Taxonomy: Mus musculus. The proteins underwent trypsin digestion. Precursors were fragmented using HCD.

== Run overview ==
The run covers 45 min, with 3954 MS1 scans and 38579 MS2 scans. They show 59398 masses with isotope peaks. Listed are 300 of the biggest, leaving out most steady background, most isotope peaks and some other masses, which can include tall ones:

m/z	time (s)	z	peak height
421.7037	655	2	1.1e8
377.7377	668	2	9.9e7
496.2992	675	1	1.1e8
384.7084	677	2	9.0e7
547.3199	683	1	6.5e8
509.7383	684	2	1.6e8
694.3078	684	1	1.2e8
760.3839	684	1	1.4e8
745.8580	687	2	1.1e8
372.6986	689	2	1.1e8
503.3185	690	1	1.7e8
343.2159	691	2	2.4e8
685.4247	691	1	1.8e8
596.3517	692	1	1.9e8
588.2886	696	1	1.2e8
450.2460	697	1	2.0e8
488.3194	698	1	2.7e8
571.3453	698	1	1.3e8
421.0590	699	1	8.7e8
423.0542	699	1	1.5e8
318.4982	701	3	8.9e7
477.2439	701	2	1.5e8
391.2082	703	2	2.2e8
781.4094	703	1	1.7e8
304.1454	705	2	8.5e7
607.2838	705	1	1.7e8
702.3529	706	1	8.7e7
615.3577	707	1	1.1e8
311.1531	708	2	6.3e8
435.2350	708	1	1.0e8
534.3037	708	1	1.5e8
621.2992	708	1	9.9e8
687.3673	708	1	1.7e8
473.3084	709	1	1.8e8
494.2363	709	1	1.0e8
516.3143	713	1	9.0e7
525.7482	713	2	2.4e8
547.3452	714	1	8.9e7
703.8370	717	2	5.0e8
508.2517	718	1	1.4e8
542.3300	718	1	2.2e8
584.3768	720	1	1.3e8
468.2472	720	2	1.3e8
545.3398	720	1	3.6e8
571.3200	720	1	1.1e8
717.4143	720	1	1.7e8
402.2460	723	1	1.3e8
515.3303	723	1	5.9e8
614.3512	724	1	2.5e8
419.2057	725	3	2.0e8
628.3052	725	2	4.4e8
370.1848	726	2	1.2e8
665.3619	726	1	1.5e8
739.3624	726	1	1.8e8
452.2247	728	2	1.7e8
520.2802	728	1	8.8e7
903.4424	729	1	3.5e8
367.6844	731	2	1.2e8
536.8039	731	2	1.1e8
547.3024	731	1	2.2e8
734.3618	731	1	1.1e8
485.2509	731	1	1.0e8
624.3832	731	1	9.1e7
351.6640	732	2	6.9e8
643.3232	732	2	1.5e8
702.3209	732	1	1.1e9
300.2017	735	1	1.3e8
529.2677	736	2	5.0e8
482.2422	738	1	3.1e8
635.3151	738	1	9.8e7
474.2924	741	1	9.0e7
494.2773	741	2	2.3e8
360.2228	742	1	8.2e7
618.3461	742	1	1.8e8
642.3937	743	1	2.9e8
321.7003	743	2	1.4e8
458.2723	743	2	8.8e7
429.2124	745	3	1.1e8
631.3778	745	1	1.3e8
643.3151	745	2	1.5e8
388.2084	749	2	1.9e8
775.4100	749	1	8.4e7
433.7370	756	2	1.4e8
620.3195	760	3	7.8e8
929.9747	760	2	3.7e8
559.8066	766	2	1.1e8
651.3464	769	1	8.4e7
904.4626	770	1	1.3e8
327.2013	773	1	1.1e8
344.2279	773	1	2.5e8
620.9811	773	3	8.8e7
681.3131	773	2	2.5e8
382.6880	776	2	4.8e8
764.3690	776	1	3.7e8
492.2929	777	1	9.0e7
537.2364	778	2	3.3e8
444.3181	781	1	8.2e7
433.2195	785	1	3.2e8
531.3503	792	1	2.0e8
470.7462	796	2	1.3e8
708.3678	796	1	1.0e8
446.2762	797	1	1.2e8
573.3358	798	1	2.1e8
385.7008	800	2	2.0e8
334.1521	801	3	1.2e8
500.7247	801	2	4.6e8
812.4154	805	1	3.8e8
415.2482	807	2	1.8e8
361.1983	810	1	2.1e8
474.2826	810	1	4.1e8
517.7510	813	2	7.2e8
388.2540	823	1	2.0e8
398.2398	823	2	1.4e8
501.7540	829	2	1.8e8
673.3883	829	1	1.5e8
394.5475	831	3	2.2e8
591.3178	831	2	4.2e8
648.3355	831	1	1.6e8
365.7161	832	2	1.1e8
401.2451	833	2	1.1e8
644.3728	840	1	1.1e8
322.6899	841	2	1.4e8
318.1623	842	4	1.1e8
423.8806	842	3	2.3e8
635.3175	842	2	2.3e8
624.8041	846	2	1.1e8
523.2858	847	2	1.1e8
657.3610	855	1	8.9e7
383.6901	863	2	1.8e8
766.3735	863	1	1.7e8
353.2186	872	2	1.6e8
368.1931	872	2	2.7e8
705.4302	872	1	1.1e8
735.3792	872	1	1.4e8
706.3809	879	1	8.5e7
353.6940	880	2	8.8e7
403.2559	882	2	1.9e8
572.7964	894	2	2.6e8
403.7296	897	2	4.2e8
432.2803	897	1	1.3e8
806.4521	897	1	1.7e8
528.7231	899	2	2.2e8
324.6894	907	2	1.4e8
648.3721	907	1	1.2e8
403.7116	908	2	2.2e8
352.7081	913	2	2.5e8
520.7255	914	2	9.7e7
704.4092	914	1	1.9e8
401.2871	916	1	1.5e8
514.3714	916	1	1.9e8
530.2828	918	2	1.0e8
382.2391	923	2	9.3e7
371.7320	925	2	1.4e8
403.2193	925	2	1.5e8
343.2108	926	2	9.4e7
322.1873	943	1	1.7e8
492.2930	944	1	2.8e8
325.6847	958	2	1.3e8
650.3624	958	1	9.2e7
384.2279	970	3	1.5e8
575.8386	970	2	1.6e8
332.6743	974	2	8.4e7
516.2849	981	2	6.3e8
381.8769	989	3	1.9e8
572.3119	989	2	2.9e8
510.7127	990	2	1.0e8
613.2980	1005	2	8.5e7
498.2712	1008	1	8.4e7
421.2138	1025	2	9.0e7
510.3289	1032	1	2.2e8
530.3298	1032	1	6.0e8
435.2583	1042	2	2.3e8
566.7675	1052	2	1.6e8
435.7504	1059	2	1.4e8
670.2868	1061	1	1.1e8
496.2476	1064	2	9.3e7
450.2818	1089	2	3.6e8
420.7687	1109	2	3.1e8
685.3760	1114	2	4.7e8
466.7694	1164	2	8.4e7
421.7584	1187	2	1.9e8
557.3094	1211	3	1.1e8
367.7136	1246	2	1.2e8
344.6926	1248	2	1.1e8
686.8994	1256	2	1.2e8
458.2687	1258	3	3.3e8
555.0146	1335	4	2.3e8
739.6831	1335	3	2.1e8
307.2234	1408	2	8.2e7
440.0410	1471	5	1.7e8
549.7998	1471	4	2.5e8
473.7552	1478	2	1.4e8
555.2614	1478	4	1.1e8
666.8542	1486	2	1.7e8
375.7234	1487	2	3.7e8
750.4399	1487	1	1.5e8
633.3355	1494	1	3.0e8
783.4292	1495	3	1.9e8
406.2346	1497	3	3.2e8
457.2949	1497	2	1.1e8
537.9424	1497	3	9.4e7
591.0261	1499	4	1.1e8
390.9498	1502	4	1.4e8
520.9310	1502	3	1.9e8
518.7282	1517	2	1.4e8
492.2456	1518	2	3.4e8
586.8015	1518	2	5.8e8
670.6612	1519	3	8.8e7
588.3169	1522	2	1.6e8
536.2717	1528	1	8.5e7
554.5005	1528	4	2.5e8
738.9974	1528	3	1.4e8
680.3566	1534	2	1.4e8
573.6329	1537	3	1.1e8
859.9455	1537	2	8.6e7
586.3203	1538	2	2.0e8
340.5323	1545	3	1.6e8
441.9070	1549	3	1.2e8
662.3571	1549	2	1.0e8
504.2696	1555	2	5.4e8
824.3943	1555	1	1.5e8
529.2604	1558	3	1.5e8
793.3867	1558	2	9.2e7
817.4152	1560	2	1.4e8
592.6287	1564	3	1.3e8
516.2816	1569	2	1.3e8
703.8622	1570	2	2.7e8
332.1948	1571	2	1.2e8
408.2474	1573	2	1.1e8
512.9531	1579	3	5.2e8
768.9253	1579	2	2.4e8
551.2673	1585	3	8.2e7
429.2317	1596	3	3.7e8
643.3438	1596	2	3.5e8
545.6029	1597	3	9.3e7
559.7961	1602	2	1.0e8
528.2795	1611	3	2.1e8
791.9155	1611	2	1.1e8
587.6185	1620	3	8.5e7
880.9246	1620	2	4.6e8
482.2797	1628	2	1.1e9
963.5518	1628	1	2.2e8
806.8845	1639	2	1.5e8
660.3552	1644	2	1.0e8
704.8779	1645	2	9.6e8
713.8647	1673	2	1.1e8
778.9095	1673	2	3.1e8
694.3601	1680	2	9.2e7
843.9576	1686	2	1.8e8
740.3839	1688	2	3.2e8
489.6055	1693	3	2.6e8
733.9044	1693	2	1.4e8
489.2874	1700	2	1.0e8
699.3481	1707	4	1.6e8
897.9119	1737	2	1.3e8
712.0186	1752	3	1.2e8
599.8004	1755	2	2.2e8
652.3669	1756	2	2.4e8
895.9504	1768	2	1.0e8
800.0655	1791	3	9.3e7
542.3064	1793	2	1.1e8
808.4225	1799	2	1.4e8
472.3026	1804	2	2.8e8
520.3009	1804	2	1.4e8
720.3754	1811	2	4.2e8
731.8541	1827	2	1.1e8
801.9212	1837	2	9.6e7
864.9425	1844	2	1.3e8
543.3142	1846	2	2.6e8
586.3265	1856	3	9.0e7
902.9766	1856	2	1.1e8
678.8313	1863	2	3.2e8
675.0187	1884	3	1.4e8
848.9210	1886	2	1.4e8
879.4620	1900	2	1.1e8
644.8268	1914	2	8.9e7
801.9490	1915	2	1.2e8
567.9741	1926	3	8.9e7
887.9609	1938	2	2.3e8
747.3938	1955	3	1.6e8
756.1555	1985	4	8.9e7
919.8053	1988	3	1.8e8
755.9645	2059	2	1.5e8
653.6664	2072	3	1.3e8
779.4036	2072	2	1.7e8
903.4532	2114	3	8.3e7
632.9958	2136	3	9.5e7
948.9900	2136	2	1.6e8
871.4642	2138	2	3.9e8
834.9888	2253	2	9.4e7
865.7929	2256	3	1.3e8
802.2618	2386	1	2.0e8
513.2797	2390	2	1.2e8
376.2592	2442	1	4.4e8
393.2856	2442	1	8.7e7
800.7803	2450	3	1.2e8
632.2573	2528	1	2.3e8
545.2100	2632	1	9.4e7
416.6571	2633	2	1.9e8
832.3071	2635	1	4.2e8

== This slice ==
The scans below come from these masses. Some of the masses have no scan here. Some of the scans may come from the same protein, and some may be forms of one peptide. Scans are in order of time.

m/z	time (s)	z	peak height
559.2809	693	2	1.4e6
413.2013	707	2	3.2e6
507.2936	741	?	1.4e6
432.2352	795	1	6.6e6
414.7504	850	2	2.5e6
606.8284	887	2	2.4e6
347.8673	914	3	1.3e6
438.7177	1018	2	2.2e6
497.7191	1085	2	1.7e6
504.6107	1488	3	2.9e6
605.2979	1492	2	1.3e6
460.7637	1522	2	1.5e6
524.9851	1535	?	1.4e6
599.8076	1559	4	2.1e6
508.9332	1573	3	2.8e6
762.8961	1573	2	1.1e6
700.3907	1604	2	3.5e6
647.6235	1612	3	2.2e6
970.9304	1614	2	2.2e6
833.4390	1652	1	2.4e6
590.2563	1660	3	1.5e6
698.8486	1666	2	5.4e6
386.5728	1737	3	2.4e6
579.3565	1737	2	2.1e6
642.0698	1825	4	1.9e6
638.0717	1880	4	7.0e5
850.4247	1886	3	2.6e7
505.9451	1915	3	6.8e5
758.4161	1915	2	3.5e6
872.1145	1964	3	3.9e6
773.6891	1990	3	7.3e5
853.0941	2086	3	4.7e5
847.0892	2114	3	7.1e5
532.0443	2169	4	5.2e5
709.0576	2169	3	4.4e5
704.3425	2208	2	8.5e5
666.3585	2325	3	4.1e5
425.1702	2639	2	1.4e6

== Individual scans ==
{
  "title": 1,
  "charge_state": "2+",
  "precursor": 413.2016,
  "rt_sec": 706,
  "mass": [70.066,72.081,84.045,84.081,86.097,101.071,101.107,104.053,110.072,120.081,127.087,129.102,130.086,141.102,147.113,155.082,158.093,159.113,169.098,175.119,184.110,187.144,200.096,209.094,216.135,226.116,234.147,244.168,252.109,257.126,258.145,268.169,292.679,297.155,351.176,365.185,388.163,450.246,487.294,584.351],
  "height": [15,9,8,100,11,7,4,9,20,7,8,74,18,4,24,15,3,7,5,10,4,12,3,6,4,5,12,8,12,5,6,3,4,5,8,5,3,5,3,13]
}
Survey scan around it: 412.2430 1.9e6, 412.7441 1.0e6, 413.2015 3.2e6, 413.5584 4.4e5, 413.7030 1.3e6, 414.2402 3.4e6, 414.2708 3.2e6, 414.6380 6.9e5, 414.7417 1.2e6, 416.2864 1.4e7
Possible peptides:
#1 KGSGMMSK (0.90)
From: Calretinin (Calb2, Q08331)
Peak annotations: K-NH3 immonium (84.08), a1+ (101.11), M immonium (104.05), y1-H2O+ (129.10), y1-NH3+ (130.09), y1+ (147.11), b2-NH3+ (169.10), y2-H2O+ (216.14), y2+ (234.15), y3+ (365.19)

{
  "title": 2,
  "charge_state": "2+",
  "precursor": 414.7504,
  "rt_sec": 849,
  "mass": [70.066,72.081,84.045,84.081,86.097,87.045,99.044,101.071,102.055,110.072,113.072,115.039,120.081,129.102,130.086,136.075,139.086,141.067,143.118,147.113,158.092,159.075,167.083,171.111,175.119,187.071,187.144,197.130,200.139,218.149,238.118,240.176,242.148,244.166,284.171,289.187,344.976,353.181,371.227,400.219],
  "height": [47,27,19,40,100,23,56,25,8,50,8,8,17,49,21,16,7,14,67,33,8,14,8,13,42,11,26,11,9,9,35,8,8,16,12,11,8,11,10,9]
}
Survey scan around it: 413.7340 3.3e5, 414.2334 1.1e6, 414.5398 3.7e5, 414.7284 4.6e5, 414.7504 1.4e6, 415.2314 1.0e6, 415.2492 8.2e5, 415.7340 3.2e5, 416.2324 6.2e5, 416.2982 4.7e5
Possible peptides:
#1 GLQIQAAK (0.95)
From: Actin-related protein 10 (Actr10, Q9QZB7)
Peak annotations: Q-NH3 immonium (84.05), K-NH3 immonium (84.08), L/I immonium (86.10), Q immonium (101.07), y1-H2O+ (129.10), y1-NH3+ (130.09), a2+ (143.12), y1+ (147.11), b2+ (171.11), y2-H2O+ (200.14), y2+ (218.15), y3+ (289.19), y4-NH3+ (400.22)

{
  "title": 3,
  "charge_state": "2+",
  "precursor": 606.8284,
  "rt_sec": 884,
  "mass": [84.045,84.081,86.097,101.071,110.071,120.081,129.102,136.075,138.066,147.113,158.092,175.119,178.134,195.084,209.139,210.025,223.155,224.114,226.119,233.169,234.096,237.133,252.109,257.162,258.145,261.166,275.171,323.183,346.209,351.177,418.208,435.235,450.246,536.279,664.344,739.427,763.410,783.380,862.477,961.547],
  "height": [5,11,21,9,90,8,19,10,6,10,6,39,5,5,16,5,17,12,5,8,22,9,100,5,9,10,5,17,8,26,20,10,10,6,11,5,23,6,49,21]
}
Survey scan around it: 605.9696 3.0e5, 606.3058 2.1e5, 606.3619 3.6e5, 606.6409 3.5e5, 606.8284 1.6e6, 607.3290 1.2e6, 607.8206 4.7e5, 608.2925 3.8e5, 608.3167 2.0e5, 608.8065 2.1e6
Possible peptides:
#1 GGHVVVQTPYR (0.99)
From: a variant or close relative of Vesicular glutamate transporter 1 (Slc17a7, Q3TXX4)
Peak annotations: Q-NH3 immonium (84.05), Q immonium (101.07), H immonium (110.07), Y immonium (136.08), y1-NH3+ (158.09), y1+ (175.12), internal HV-CO (209.14), a3+ (224.11), b3-H2O+ (234.10), internal HV (237.13), b3+ (252.11), a4+ (323.18), b4+ (351.18), y3-NH3+ (418.21), y3+ (435.24), b5+ (450.25), y4+ (536.28), y5+ (664.34), y6+ (763.41), y7+ (862.48), y8+ (961.55)

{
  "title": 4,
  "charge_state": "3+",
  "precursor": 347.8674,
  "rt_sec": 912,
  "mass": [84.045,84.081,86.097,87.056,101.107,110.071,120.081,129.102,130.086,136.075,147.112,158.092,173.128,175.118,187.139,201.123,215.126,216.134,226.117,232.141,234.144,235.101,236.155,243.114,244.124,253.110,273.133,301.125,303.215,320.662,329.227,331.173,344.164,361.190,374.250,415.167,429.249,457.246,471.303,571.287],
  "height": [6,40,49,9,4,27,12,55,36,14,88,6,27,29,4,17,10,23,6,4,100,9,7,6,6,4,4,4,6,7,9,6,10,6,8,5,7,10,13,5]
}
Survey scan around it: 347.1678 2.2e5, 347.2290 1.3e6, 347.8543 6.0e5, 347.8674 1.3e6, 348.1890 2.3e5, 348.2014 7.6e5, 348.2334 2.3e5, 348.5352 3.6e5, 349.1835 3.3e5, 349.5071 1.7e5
Possible peptides: unidentified

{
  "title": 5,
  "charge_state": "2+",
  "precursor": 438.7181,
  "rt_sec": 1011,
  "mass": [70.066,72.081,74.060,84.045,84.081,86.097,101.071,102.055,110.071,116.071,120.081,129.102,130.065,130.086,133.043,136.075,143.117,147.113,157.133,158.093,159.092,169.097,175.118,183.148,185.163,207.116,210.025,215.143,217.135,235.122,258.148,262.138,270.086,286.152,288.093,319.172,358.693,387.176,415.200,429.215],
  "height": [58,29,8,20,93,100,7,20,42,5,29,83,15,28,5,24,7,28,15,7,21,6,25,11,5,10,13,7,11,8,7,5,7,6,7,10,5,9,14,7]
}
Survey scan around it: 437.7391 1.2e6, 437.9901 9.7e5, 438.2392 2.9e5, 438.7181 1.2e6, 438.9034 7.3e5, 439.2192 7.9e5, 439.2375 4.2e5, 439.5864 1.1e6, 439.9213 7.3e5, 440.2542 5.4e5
Possible peptides:
#1 M[Oxidation]S[Dehydrated]VVWEK (0.15)
#2 M[Oxidation]SVVWE[Dehydrated]K (0.10)
#3 TLEAEADK (0.10)
From: Dihydropyrimidinase-related protein 4 (Dpysl4, O35098), if the peptide is right
Peak annotations (best match): V immonium (72.08), E-H2O immonium (84.05), K-NH3 immonium (84.08), E immonium (102.06), y1-H2O+ (129.10), y1-NH3+ (130.09), y1+ (147.11), W immonium (159.09), y2-H2O+ (258.15), b4+ (415.20)

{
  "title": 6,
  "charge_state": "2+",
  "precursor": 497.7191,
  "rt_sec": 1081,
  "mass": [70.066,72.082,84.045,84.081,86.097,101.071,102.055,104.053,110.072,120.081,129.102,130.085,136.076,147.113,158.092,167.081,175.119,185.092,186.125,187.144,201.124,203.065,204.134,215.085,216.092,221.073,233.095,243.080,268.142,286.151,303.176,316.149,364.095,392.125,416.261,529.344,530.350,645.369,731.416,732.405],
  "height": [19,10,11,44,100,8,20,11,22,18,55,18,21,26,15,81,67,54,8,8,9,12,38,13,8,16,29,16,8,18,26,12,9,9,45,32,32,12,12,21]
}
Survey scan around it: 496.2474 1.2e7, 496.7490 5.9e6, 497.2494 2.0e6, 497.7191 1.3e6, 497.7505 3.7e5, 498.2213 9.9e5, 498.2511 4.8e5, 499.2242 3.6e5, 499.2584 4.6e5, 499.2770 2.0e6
Possible peptides:
#1 M[Oxidation]FD[Dehydrated]LNGDGK (0.30)
#2 M[Oxidation]FDLNGD[Dehydrated]GK (0.10)
The fragments leave the site open.
From: Calretinin (Calb2, Q08331), if the peptide is right
Peak annotations (best match): K-NH3 immonium (84.08), L/I immonium (86.10), M immonium (104.05), F immonium (120.08), y1-H2O+ (129.10), y1-NH3+ (130.09), y1+ (147.11), y2-H2O+ (186.13), y2+ (204.13), b3+ (392.13)

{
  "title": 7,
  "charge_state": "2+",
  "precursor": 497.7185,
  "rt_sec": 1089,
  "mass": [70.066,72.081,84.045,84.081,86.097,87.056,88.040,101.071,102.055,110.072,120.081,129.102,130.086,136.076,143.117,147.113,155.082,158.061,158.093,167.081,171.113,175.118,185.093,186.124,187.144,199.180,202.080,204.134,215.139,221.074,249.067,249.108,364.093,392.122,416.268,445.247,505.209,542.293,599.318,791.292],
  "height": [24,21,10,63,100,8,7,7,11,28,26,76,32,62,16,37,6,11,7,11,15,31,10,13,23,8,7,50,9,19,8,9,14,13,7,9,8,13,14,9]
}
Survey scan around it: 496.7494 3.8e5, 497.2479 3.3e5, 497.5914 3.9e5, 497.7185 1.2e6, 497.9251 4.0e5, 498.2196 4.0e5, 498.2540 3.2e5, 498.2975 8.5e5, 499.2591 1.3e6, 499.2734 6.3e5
Possible peptides:
#1 M[Oxidation]FD[Dehydrated]LNGDGK (0.80)
#2 M[Oxidation]FDLNGD[Dehydrated]GK (0.05)
The fragments leave the site open.
From: Calretinin (Calb2, Q08331)
Peak annotations (best match): K-NH3 immonium (84.08), L/I immonium (86.10), N immonium (87.06), D immonium (88.04), F immonium (120.08), y1-H2O+ (129.10), y1-NH3+ (130.09), y1+ (147.11), y2-H2O+ (186.12), y2+ (204.13), b3+ (392.12), b4+ (505.21), b7+ (791.29)

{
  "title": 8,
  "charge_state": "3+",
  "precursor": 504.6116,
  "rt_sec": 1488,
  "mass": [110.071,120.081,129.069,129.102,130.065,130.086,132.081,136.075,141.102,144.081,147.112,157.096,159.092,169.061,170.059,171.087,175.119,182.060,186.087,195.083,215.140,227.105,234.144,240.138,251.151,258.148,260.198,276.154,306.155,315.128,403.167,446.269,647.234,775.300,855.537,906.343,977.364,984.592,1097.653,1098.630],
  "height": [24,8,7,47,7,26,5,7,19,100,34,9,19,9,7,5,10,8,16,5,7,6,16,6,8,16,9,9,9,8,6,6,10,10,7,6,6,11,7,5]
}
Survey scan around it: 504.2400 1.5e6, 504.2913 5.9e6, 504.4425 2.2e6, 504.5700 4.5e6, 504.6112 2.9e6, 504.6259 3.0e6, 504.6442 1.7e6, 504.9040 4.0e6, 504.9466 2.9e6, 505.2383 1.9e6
Possible peptides:
#1 ELC[Carbamidomethyl]DIKPPGEIIK (0.45)
From: Zinc finger protein 560 (Zfp560, Q3URI6), if the peptide is right
Peak annotations: y1-H2O+ (129.10), y1-NH3+ (130.09), y1+ (147.11), a2+ (215.14), y2+ (260.20), b3+ (403.17)

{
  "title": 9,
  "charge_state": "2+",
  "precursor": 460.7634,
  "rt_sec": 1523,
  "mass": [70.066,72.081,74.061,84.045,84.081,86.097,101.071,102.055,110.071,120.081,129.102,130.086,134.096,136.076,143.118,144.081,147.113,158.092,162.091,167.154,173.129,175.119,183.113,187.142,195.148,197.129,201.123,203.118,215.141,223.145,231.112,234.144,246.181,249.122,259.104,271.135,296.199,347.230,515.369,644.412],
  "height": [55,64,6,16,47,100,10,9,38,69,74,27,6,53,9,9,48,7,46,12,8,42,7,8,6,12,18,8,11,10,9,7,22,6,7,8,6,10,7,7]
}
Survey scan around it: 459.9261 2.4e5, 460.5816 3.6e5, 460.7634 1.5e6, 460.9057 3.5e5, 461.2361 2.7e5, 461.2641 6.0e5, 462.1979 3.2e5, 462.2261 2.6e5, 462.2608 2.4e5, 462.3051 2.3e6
Possible peptides: no peptide assigned

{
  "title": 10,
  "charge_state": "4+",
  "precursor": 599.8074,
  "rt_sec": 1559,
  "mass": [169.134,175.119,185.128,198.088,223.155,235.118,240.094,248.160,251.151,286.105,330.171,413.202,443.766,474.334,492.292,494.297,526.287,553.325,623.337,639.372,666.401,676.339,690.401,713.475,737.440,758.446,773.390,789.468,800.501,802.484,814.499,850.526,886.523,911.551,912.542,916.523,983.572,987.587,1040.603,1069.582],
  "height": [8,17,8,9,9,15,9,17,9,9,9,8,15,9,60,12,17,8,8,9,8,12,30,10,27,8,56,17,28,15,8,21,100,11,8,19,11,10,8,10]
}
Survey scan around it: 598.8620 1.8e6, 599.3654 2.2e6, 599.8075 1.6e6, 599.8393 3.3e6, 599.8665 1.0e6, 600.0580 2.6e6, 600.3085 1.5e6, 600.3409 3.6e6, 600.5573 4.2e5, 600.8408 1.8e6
Possible peptides:
#1 GLYDGPVHEVM[Oxidation]LPAKPGSGTQAR (0.60)
From: Dihydropyrimidinase-related protein 4 (Dpysl4, O35098), if the peptide is right
Peak annotations: y1+ (175.12), y11-H2O++ (526.29), y7+ (676.34), y8+ (773.39), y11+ (1069.58)

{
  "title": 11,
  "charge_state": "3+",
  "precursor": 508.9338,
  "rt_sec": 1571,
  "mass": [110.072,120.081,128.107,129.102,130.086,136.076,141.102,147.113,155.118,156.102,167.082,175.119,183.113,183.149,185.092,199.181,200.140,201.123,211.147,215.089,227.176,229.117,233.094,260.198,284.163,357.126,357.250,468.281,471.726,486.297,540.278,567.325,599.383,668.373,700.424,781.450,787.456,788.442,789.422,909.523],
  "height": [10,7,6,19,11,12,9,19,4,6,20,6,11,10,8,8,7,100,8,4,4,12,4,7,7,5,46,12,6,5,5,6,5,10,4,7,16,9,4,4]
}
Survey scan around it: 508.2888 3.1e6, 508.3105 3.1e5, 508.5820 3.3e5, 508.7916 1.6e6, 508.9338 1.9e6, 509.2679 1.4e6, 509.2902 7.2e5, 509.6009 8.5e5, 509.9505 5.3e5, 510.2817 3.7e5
Possible peptides:
#1 EMNIQQLTTYRK (0.90)
From: Calretinin (Calb2, Q08331)
Peak annotations: y1-H2O+ (129.10), y1-NH3+ (130.09), Y immonium (136.08), y1+ (147.11), a2+ (233.09), y4++ (284.16), b3-H2O+ (357.13), y4+ (567.33), y5+ (668.37), y6+ (781.45), y7+ (909.52)

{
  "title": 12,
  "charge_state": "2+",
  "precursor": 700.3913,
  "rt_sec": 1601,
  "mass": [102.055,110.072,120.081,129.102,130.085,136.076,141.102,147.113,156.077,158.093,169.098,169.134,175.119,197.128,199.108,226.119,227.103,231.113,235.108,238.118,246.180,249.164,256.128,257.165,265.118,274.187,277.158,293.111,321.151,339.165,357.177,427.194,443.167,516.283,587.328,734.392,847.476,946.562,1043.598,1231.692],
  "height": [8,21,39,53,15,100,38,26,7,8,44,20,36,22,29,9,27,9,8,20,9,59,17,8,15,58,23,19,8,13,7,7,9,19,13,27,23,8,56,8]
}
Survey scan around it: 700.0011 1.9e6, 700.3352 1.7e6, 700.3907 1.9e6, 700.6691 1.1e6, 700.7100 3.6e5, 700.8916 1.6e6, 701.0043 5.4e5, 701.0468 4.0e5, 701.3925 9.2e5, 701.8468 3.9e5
Possible peptides:
#1 PASTPVIFAGGQVR (0.99)
From: Pcbp3 protein (Pcbp3, Q8CFQ6)
Peak annotations: F immonium (120.08), a2+ (141.10), y1-NH3+ (158.09), b2+ (169.10), internal PV-CO (169.13), y1+ (175.12), internal PV (197.13), internal TP (199.11), b3-H2O+ (238.12), b3+ (256.13), y2-NH3+ (257.17), y2+ (274.19), b4-H2O+ (339.17), b4+ (357.18), y5+ (516.28), y6+ (587.33), y7+ (734.39), y8+ (847.48), y9+ (946.56), y10+ (1043.60), y12+ (1231.69)

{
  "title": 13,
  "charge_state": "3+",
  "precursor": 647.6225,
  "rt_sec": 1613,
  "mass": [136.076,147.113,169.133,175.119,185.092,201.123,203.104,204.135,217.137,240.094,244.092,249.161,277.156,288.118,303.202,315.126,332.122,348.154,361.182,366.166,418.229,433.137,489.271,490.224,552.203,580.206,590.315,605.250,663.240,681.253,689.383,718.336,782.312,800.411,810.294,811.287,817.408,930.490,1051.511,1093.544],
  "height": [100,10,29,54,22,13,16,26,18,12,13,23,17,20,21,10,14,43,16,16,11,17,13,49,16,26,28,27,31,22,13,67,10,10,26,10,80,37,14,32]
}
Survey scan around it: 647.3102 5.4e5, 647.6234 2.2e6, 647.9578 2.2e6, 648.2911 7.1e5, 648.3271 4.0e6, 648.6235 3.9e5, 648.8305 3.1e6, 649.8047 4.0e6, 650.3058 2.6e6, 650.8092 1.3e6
Possible peptides:
#1 M[Oxidation]TD[Dehydrated]SFTEQADQVTADVGK (0.35)
#2 M[Oxidation]T[Dehydrated]DSFTEQADQVTADVGK (0.20)
#3 M[Oxidation]TDSFT[Dehydrated]EQADQVTADVGK (0.15)
#4 M[Oxidation]TDS[Dehydrated]FTEQADQVTADVGK (0.15)
The fragments leave the site open.
From: Dihydropteridine reductase (Qdpr, Q8BVI4), if the peptide is right
Peak annotations (best match): y1+ (147.11), b2-CH4SO+ (185.09), y2+ (204.14), internal TAD (288.12), y3+ (303.20), internal D[Dehydrated]SF (332.12), y4+ (418.23), b4+ (433.14), y5+ (489.27), b5+ (580.21), y6+ (590.32), b6-H2O+ (663.24), b6+ (681.25), y7+ (689.38), y8-NH3+ (800.41), b7+ (810.29)

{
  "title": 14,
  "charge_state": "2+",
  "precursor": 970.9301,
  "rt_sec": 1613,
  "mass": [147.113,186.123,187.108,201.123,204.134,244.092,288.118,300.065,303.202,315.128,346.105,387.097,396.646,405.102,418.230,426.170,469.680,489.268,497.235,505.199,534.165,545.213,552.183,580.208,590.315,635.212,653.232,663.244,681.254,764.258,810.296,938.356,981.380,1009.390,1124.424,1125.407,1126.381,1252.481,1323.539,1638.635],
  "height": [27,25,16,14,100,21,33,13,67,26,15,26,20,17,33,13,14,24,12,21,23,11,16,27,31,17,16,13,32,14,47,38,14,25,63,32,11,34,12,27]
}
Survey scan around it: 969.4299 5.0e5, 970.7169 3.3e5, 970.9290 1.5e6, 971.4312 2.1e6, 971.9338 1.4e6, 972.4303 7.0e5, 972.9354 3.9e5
Possible peptides:
#1 M[Oxidation]TD[Dehydrated]SFTEQADQVTADVGK (0.30)
#2 M[Oxidation]TDSFT[Dehydrated]EQADQVTADVGK (0.25)
#3 M[Oxidation]T[Dehydrated]DSFTEQADQVTADVGK (0.15)
#4 M[Oxidation]TDS[Dehydrated]FTEQADQVTADVGK (0.10)
The fragments leave the site open.
From: Dihydropteridine reductase (Qdpr, Q8BVI4)
Peak annotations (best match): y1+ (147.11), y2-H2O+ (186.12), y2-NH3+ (187.11), internal VT (201.12), y2+ (204.13), internal DQ (244.09), internal TAD (288.12), y3+ (303.20), internal QAD (315.13), b3+ (346.11), y4+ (418.23), y5+ (489.27), b5+ (580.21), y6+ (590.32), b6-H2O+ (663.24), b6+ (681.25), b7+ (810.30), b8+ (938.36), b9+ (1009.39), b10+ (1124.42), b11+ (1252.48)

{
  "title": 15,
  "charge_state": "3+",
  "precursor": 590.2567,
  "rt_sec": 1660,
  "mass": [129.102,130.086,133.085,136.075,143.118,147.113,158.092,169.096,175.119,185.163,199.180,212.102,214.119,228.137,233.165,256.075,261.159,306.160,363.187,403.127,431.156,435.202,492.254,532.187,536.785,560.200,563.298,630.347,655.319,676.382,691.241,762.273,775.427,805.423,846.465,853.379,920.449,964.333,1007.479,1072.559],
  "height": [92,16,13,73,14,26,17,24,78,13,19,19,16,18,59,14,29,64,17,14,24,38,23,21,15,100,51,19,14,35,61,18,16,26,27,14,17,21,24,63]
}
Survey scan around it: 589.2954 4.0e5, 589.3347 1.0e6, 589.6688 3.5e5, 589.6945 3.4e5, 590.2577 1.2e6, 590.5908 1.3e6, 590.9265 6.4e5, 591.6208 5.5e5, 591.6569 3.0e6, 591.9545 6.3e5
Possible peptides:
#1 M[Oxidation]T[Dehydrated]AEEMASDELKEMR (0.35)
#2 M[Oxidation]TAE[Dehydrated]EMASDELKEMR (0.35)
#3 M[Oxidation]TAEE[Dehydrated]MASDELKEMR (0.15)
The fragments leave the site open.
From: Transcription elongation factor A protein 1 (Tcea1, P10711)
Peak annotations (best match): y1-NH3+ (158.09), y1+ (175.12), y2+ (306.16), b4+ (431.16), y3+ (435.20), b5+ (560.20), y4+ (563.30), y5+ (676.38), b6+ (691.24), b7+ (762.27), y6+ (805.42), y7+ (920.45), b9+ (964.33), y8+ (1007.48)

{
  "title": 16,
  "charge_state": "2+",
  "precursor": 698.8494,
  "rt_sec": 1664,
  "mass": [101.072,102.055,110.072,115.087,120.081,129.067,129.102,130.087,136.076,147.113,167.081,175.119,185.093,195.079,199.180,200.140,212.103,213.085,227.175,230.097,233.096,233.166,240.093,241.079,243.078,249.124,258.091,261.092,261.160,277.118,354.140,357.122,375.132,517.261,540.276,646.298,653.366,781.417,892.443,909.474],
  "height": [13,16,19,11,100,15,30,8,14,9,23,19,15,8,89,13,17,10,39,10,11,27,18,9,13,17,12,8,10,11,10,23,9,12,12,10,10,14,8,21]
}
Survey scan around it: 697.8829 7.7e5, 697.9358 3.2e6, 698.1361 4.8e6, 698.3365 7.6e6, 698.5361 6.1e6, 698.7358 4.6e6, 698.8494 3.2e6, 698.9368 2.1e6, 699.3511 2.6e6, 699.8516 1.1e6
Compared with scan 11, this peptide measures about 128.10 Da lighter. Shifted by that mass: scan 11's y5+ to 540.28 (y4+ here), y6+ to 653.37 (y5+ here), y7+ to 781.42 (y6+ here).
Possible peptides:
#1 EMNIQQLTTYR (0.99)
From: Calretinin (Calb2, Q08331)
Peak annotations: Q immonium (101.07), a1+ (102.06), Y immonium (136.08), y1+ (175.12), a2+ (233.10), b2-H2O+ (243.08), b2+ (261.09), b3-H2O+ (357.12), b3+ (375.13), y4+ (540.28), y5+ (653.37), y6+ (781.42), y7-NH3+ (892.44), y7+ (909.47)

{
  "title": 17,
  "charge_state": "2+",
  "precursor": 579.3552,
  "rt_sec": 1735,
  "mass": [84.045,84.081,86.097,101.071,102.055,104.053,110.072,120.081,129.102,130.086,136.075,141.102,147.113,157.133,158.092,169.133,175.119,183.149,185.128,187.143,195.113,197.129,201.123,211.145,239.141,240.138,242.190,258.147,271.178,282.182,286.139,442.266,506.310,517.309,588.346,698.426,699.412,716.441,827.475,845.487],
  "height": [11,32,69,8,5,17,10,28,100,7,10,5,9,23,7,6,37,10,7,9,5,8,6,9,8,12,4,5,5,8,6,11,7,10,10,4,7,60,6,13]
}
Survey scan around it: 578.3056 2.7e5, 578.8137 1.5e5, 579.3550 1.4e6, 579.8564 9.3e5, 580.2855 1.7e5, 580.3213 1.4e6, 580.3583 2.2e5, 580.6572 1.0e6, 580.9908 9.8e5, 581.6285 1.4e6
Possible peptides:
#1 ALKEPLAFLR (0.99)
From: Isoform 2 of Synaptoporin (Synpr, Q8BGN8-2)
Peak annotations: E-H2O immonium (84.05), K-NH3 immonium (84.08), L/I immonium (86.10), E immonium (102.06), F immonium (120.08), a2+ (157.13), y1-NH3+ (158.09), y1+ (175.12), internal PL-CO (183.15), b2+ (185.13), internal PL (211.15), y2-NH3+ (271.18), internal PLA (282.18), b4+ (442.27), y4+ (506.31), y6-NH3+ (699.41), y6+ (716.44), y7-H2O+ (827.48), y7+ (845.49)

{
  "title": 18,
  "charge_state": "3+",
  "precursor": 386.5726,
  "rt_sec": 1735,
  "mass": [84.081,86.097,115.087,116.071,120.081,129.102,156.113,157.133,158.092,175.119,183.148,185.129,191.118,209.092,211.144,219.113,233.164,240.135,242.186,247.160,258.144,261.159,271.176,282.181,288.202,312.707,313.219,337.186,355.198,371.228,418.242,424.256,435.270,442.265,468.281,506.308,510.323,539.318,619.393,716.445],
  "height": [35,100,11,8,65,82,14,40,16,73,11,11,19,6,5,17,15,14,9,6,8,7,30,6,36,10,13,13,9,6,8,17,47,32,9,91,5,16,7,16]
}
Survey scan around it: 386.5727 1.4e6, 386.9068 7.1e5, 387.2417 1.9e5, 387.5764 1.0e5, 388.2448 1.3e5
Same neutral mass as scan 17, at another charge and at about the same time. Shared peaks include scan 17's b2+, b4+, y1+, y4+ and y6+.
Possible peptides:
#1 ALKEPLAFLR (0.99)
From: Isoform 2 of Synaptoporin (Synpr, Q8BGN8-2)
Peak annotations: K-NH3 immonium (84.08), L/I immonium (86.10), F immonium (120.08), a2+ (157.13), y1-NH3+ (158.09), y1+ (175.12), internal PL-CO (183.15), b2+ (185.13), internal AF-CO (191.12), internal PL (211.14), internal AF (219.11), internal KE-H2O (240.14), internal LK (242.19), internal KE (258.14), b5-H2O++ (261.16), y2-NH3+ (271.18), internal PLA (282.18), y2+ (288.20), internal KEP-H2O (337.19), internal KEP (355.20), internal LKE (371.23), y3-NH3+ (418.24), b4-H2O+ (424.26), y3+ (435.27), b4+ (442.27), internal LKEP (468.28), y4+ (506.31), b5+ (539.32), y5+ (619.39), y6+ (716.45)

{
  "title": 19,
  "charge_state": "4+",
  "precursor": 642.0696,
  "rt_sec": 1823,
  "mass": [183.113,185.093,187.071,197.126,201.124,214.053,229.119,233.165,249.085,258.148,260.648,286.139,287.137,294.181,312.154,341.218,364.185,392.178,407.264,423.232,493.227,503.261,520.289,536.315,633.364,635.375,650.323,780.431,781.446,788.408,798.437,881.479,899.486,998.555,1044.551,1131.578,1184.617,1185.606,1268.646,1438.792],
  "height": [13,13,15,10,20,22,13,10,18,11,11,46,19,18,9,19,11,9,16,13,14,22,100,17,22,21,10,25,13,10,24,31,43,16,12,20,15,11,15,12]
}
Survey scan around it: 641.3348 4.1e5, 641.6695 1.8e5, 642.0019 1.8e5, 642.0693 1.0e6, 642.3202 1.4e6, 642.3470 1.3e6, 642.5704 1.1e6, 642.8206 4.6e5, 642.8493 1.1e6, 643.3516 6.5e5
Possible peptides:
#1 TM[Oxidation]SAQIEGGVHGLHSYTFLPFTR (0.90)
From: IMP dehydrogenase (Impdh1, F6XXH9)
Peak annotations: b2-CH4SO+ (185.09), b2+ (249.09), y4++ (260.65), y3+ (423.23), y4-NH3+ (503.26), y4+ (520.29), y5+ (633.36), y6+ (780.43), y13++ (788.41), y7+ (881.48), y8+ (1044.55), y9+ (1131.58), y10+ (1268.65)
Further peaks fit a co-eluting peptide: VGEVTYVELFK, charge 2, m/z 642.35; its peaks: b3+ (286.14), y2+ (294.18), y3+ (407.26), y5+ (635.38), y6+ (798.44), y7+ (899.49), y8+ (998.56), y10+ (1184.62)

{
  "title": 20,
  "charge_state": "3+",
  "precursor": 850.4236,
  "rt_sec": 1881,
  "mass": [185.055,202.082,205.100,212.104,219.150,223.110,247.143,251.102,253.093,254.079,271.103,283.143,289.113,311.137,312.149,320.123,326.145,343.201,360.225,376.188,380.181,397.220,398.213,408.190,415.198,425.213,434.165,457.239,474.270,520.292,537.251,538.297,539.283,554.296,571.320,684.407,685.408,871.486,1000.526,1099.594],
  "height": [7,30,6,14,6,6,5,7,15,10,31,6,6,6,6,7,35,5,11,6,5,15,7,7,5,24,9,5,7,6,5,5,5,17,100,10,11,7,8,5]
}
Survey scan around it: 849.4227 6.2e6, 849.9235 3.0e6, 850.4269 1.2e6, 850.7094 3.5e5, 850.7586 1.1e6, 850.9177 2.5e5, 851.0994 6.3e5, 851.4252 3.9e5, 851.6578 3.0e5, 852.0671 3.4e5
Possible peptides:
#1 TMSAQIEGGVHGLHSYTFLPFTR (0.60)
From: IMP dehydrogenase (Impdh1, F6XXH9), if the peptide is right
Peak annotations: a2+ (205.10), b3+ (320.12), y4+ (520.29)
Further peaks fit a co-eluting peptide: NSSYFVEWIPNNVK, charge 2, m/z 848.92; its peaks: b2+ (202.08), b3+ (289.11), y3+ (360.23), y4+ (474.27), y5+ (571.32), y6+ (684.41)

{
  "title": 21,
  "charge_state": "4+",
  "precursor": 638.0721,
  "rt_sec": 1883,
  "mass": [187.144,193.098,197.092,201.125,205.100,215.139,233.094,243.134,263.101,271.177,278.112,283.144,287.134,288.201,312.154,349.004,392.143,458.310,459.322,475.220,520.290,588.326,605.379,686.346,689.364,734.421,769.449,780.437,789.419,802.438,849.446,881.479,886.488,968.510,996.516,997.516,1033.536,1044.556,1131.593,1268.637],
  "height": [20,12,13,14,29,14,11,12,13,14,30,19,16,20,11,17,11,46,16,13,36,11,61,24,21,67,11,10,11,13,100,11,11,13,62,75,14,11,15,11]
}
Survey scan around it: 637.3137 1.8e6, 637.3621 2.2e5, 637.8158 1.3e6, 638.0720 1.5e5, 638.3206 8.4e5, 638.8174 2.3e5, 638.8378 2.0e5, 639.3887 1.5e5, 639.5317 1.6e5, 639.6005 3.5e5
Relative to scan 19, this peptide measures about 15.99 Da lighter. Recurring here: scan 19's y4+, y6+, y7+, y8+, y9+ and y10+. Moved by the same mass: that scan's b2+ to 233.09.
Possible peptides:
#1 TMSAQIEGGVHGLHSYTFLPFTR (0.90)
From: IMP dehydrogenase (Impdh1, F6XXH9)
Peak annotations: a2+ (205.10), b2+ (233.09), y4+ (520.29), y6+ (780.44), y7+ (881.48), y8+ (1044.56), y9+ (1131.59), y10+ (1268.64)

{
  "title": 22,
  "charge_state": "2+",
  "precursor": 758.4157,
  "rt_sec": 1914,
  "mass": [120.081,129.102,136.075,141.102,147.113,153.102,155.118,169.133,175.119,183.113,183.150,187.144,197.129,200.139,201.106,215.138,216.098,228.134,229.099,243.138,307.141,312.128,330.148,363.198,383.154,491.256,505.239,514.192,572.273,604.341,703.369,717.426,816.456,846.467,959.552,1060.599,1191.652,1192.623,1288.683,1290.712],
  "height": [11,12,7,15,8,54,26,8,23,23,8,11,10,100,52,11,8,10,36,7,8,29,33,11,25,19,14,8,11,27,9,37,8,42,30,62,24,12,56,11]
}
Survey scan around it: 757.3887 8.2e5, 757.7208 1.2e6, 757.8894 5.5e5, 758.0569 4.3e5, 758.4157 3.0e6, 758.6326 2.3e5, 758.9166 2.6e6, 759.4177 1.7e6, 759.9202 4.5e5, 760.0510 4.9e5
Possible peptides:
#1 NIPMTLELLQSTR (0.99)
From: Transcription elongation factor A protein 1 (Tcea1, P10711)
Peak annotations: y1+ (175.12), internal TL-CO (187.14), internal TL-H2O (197.13), a2+ (200.14), internal PM-CO (201.11), internal TL (215.14), internal QS (216.10), b2+ (228.13), internal PM (229.10), internal PMT (330.15), y3+ (363.20), y4+ (491.26), internal PMTLE (572.27), y5+ (604.34), y6+ (717.43), y7+ (846.47), y8+ (959.55), y9+ (1060.60), y11+ (1288.68)

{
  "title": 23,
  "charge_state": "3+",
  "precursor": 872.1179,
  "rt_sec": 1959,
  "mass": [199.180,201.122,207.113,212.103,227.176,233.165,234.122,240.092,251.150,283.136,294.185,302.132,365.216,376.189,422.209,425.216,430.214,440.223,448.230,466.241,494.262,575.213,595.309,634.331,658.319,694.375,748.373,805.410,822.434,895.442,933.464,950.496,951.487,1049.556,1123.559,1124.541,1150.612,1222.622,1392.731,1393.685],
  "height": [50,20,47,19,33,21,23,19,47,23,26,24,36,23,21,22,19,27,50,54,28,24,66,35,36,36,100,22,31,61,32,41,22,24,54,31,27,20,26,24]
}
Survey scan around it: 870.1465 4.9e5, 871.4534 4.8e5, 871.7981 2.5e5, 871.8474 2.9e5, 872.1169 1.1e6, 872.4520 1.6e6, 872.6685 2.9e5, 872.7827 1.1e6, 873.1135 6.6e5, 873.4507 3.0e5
Possible peptides:
#1 LHGGTPANFLDVGGGATVQQVTEAFK (0.99)
From: Succinate--CoA ligase [ADP-forming] subunit beta, mitochondrial (Sucla2, Q9Z2I9)
Peak annotations: internal TV (201.12), b2+ (251.15), y2+ (294.19), internal TEA (302.13), y3+ (365.22), internal FLD (376.19), b9++ (448.23), b5+ (466.24), y4+ (494.26), y5+ (595.31), b7+ (634.33), internal PANFLD (658.32), y6+ (694.38), b8+ (748.37), y7-NH3+ (805.41), y7+ (822.43), b9+ (895.44), y8-NH3+ (933.46), y8+ (950.50), y9+ (1049.56), b11+ (1123.56), y10+ (1150.61), b12+ (1222.62), b15+ (1393.69)

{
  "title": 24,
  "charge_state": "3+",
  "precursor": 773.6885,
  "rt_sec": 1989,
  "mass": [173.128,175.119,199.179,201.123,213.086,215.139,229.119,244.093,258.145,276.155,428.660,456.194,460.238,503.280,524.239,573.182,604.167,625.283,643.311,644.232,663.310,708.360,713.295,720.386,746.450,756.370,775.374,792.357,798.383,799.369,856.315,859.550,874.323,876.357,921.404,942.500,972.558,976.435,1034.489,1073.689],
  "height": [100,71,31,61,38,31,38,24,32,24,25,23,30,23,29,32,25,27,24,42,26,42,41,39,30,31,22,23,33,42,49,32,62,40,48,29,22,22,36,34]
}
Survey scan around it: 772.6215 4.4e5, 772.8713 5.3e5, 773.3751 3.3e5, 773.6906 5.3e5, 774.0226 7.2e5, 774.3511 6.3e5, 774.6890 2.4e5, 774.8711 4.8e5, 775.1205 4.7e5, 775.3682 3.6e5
Possible peptides:
#1 M[Oxidation]AED[Dehydrated]QAETIANLIEEC[Carbamidomethyl]GGLEK (0.25)
#2 M[Oxidation]AE[Dehydrated]DQAETIANLIEEC[Carbamidomethyl]GGLEK (0.10)
The fragments leave the site open.
From: Importin subunit alpha-3 (Kpna4, O35343), if the peptide is right
Peak annotations (best match): y2-H2O+ (258.15), y2+ (276.16), y5+ (503.28), b6+ (644.23), y6+ (663.31), y7+ (792.36), b8-H2O+ (856.32), b8+ (874.32), y8+ (921.40), y9+ (1034.49)

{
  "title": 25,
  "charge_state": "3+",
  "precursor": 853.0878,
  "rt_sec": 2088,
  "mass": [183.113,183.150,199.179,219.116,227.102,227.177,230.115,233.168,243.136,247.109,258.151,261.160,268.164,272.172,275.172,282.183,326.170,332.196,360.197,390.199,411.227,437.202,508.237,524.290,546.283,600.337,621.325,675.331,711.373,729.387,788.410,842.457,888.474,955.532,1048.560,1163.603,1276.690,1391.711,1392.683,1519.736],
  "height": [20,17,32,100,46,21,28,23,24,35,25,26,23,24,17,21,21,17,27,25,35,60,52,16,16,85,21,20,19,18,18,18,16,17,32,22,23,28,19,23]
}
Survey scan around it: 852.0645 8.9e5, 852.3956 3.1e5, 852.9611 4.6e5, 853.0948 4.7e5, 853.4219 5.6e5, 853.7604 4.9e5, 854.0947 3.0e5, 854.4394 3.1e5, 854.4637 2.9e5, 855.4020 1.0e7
Possible peptides:
#1 M[Oxidation]VISNPAATHQDIDFLIEEIER (0.90)
From: Glutamate decarboxylase 2 (Gad2, P48320)
Peak annotations: b2-CH4SO+ (183.11), a2+ (219.12), b2+ (247.11), a3+ (332.20), b3+ (360.20), y4+ (546.28), y5+ (675.33), y6+ (788.41), y8+ (1048.56), y9+ (1163.60), y10+ (1276.69), y11+ (1391.71), y12+ (1519.74)

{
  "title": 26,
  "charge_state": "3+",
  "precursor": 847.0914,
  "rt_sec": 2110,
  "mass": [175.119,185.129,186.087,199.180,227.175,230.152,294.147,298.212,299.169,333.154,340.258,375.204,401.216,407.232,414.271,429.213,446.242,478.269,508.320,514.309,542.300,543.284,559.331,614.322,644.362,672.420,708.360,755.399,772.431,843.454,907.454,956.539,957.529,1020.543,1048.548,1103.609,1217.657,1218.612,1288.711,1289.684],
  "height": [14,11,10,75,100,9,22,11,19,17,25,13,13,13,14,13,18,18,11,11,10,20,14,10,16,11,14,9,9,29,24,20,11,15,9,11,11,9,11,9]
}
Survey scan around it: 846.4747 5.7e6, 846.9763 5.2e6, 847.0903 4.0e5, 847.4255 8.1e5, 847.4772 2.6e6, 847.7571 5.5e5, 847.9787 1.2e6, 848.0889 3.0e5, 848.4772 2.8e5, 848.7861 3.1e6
Possible peptides: no reliable match

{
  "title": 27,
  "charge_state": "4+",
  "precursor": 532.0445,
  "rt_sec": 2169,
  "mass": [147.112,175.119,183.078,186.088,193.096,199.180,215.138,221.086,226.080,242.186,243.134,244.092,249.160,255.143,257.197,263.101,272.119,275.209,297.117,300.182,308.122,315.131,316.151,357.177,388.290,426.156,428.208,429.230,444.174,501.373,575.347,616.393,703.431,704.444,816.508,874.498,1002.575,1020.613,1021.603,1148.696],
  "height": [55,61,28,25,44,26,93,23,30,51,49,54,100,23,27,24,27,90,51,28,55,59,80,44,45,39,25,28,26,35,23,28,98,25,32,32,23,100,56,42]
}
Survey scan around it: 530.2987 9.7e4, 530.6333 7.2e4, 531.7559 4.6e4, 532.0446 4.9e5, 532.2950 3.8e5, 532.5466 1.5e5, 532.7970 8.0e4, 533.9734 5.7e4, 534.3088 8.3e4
Possible peptides:
#1 SGYIEANELKGFLSDLLKK (0.99)
From: Calretinin (Calb2, Q08331)
Peak annotations: y1+ (147.11), y2-H2O+ (257.20), y2+ (275.21), b3+ (308.12), internal LSD (316.15), internal NEL (357.18), y3+ (388.29), internal IEAN (428.21), internal LSDL (429.23), internal EANE (444.17), y4+ (501.37), y5+ (616.39), y6+ (703.43), y7+ (816.51), y9+ (1020.61), y10+ (1148.70)

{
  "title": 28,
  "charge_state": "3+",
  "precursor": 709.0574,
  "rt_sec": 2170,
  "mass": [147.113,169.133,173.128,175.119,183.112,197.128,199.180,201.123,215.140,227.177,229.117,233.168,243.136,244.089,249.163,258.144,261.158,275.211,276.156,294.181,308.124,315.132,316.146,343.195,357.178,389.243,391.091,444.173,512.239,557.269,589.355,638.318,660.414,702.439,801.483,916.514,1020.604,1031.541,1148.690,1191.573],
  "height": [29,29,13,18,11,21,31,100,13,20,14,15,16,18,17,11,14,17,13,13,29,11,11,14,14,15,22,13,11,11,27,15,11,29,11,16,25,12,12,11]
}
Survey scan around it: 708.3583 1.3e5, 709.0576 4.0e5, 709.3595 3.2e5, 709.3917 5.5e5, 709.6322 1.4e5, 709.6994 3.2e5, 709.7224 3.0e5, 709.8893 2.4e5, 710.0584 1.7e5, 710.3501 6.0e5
The same neutral mass as scan 27, at another charge and at about the same time. Shared peaks include scan 27's b3+, y1+, y2+, y9+ and y10+.
Possible peptides:
#1 SGYIEANELKGFLSDLLKK (0.90)
From: Calretinin (Calb2, Q08331)
Peak annotations: y1+ (147.11), y2+ (275.21), b3+ (308.12), y9+ (1020.60), y10+ (1148.69)

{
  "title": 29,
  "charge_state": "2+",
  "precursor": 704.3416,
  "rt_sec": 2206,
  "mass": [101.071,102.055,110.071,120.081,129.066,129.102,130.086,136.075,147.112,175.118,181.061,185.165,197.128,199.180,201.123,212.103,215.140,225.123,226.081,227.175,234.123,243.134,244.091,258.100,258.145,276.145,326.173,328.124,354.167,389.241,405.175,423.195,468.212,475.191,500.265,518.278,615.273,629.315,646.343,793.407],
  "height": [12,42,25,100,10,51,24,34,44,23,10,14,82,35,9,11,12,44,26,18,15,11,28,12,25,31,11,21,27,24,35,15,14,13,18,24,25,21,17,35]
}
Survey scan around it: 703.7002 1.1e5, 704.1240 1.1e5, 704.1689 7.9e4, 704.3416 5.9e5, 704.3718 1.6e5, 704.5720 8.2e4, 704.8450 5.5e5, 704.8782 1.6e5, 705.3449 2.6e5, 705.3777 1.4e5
Possible peptides:
#1 ELE[Dehydrated]NFFQELEK (0.75)
From: Calretinin (Calb2, Q08331), if the peptide is right
Peak annotations: Q immonium (101.07), a1+ (102.06), F immonium (120.08), y1-H2O+ (129.10), y1-NH3+ (130.09), y1+ (147.11), a2+ (215.14), b2-H2O+ (225.12), internal E[Dehydrated]N (226.08), b2+ (243.13), y2-H2O+ (258.15), a3+ (326.17), b3+ (354.17), y3+ (389.24), internal FQE (405.18), b4+ (468.21), y4-H2O+ (500.27), y4+ (518.28), b5+ (615.27), y5-NH3+ (629.32), y5+ (646.34), y6+ (793.41)

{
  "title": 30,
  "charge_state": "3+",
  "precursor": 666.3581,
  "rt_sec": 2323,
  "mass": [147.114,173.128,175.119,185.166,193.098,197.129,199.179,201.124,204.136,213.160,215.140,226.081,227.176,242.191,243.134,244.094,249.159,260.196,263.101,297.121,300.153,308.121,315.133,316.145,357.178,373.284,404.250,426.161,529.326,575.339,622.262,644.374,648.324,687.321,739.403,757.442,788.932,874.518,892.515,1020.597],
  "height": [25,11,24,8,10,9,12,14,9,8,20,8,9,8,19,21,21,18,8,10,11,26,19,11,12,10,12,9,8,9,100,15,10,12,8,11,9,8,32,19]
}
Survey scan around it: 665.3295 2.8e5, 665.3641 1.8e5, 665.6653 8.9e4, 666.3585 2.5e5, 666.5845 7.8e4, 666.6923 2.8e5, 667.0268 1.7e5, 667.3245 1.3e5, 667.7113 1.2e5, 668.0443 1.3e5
Compared with scan 27, the neutral mass is about 128.10 Da lighter. The peaks in common include scan 27's b3+ and y1+. Moved by the same mass: scan 27's y3+ to 260.20 (y2+ here), y4+ to 373.28 (y3+ here), y6+ to 575.34 (y5+ here), y9+ to 892.52 (y8+ here), y10+ to 1020.60 (y9+ here).
Possible peptides:
#1 SGYIEANELKGFLSDLLK (0.90)
From: Calretinin (Calb2, Q08331)
Peak annotations: y1+ (147.11), y2+ (260.20), b3+ (308.12), internal NEL (357.18), y3+ (373.28), y5+ (575.34), y14++ (788.93), y8-H2O+ (874.52), y8+ (892.52), y9+ (1020.60)

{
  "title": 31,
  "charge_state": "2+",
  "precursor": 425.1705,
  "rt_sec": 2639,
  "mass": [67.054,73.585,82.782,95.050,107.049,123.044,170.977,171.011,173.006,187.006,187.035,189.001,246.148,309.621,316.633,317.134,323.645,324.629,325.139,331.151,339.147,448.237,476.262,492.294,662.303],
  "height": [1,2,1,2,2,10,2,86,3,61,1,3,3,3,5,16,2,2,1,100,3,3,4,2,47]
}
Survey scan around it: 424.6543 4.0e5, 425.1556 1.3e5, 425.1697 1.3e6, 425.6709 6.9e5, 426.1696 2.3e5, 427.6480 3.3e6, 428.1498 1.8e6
Possible peptides: not identified

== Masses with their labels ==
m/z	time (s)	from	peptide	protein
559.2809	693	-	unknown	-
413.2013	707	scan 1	KGSGMMSK	Calb2
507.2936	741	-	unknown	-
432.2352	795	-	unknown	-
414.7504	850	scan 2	GLQIQAAK	Actr10
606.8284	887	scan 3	GGHVVVQTPYR	a variant or close relative of Slc17a7
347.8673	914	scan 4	unknown	-
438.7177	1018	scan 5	M[Oxidation]S[Dehydrated]VVWEK (only a guess)	Dpysl4, if the peptide is right
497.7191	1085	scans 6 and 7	M[Oxidation]FD[Dehydrated]LNGDGK (site uncertain)	Calb2
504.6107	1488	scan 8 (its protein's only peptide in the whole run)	ELC[Carbamidomethyl]DIKPPGEIIK (only a guess)	Zfp560, if the peptide is right (rests on one peptide)
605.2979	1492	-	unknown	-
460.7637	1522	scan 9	unknown	-
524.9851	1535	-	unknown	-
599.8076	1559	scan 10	GLYDGPVHEVM[Oxidation]LPAKPGSGTQAR (uncertain)	Dpysl4, if the peptide is right
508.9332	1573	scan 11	EMNIQQLTTYRK	Calb2
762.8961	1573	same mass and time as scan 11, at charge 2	EMNIQQLTTYRK	Calb2
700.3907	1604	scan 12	PASTPVIFAGGQVR	Pcbp3
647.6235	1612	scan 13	M[Oxidation]TD[Dehydrated]SFTEQADQVTADVGK (only a guess)	Qdpr, if the peptide is right
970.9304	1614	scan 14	M[Oxidation]TD[Dehydrated]SFTEQADQVTADVGK (site uncertain)	Qdpr
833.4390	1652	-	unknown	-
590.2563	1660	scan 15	M[Oxidation]T[Dehydrated]AEEMASDELKEMR (site uncertain)	Tcea1
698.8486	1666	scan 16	EMNIQQLTTYR	Calb2
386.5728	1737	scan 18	ALKEPLAFLR	Synpr
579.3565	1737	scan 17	ALKEPLAFLR	Synpr
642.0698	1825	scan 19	TM[Oxidation]SAQIEGGVHGLHSYTFLPFTR	Impdh1
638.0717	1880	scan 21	TMSAQIEGGVHGLHSYTFLPFTR	Impdh1
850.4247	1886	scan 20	TMSAQIEGGVHGLHSYTFLPFTR (uncertain)	Impdh1, if the peptide is right
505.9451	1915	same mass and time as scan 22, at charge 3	NIPMTLELLQSTR	Tcea1
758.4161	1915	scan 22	NIPMTLELLQSTR	Tcea1
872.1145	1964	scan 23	LHGGTPANFLDVGGGATVQQVTEAFK	Sucla2
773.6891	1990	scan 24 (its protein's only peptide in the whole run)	M[Oxidation]AED[Dehydrated]QAETIANLIEEC[Carbamidomethyl]GGLEK (only a guess)	Kpna4, if the peptide is right (rests on one peptide)
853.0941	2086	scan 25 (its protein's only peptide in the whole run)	M[Oxidation]VISNPAATHQDIDFLIEEIER	Gad2 (rests on one peptide)
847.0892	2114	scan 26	unknown	-
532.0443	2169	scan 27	SGYIEANELKGFLSDLLKK	Calb2
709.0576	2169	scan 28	SGYIEANELKGFLSDLLKK	Calb2
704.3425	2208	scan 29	ELE[Dehydrated]NFFQELEK (uncertain)	Calb2, if the peptide is right
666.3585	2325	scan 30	SGYIEANELKGFLSDLLK	Calb2
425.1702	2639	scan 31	unknown	-

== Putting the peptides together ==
- Scans 1, 7, 11, 16, 27, 28 and 30: 6 peptides of Calretinin (Calb2, Q08331). These scans cover residues 53-60, 124-142, 162-170 and 234-245 of its 271 residues. Scans 6 and 29 may belong here too.
- Scans 15 and 22: 2 peptides of Transcription elongation factor A protein 1 (Tcea1, P10711). These scans cover residues 33-45 and 223-237 of its 301 residues.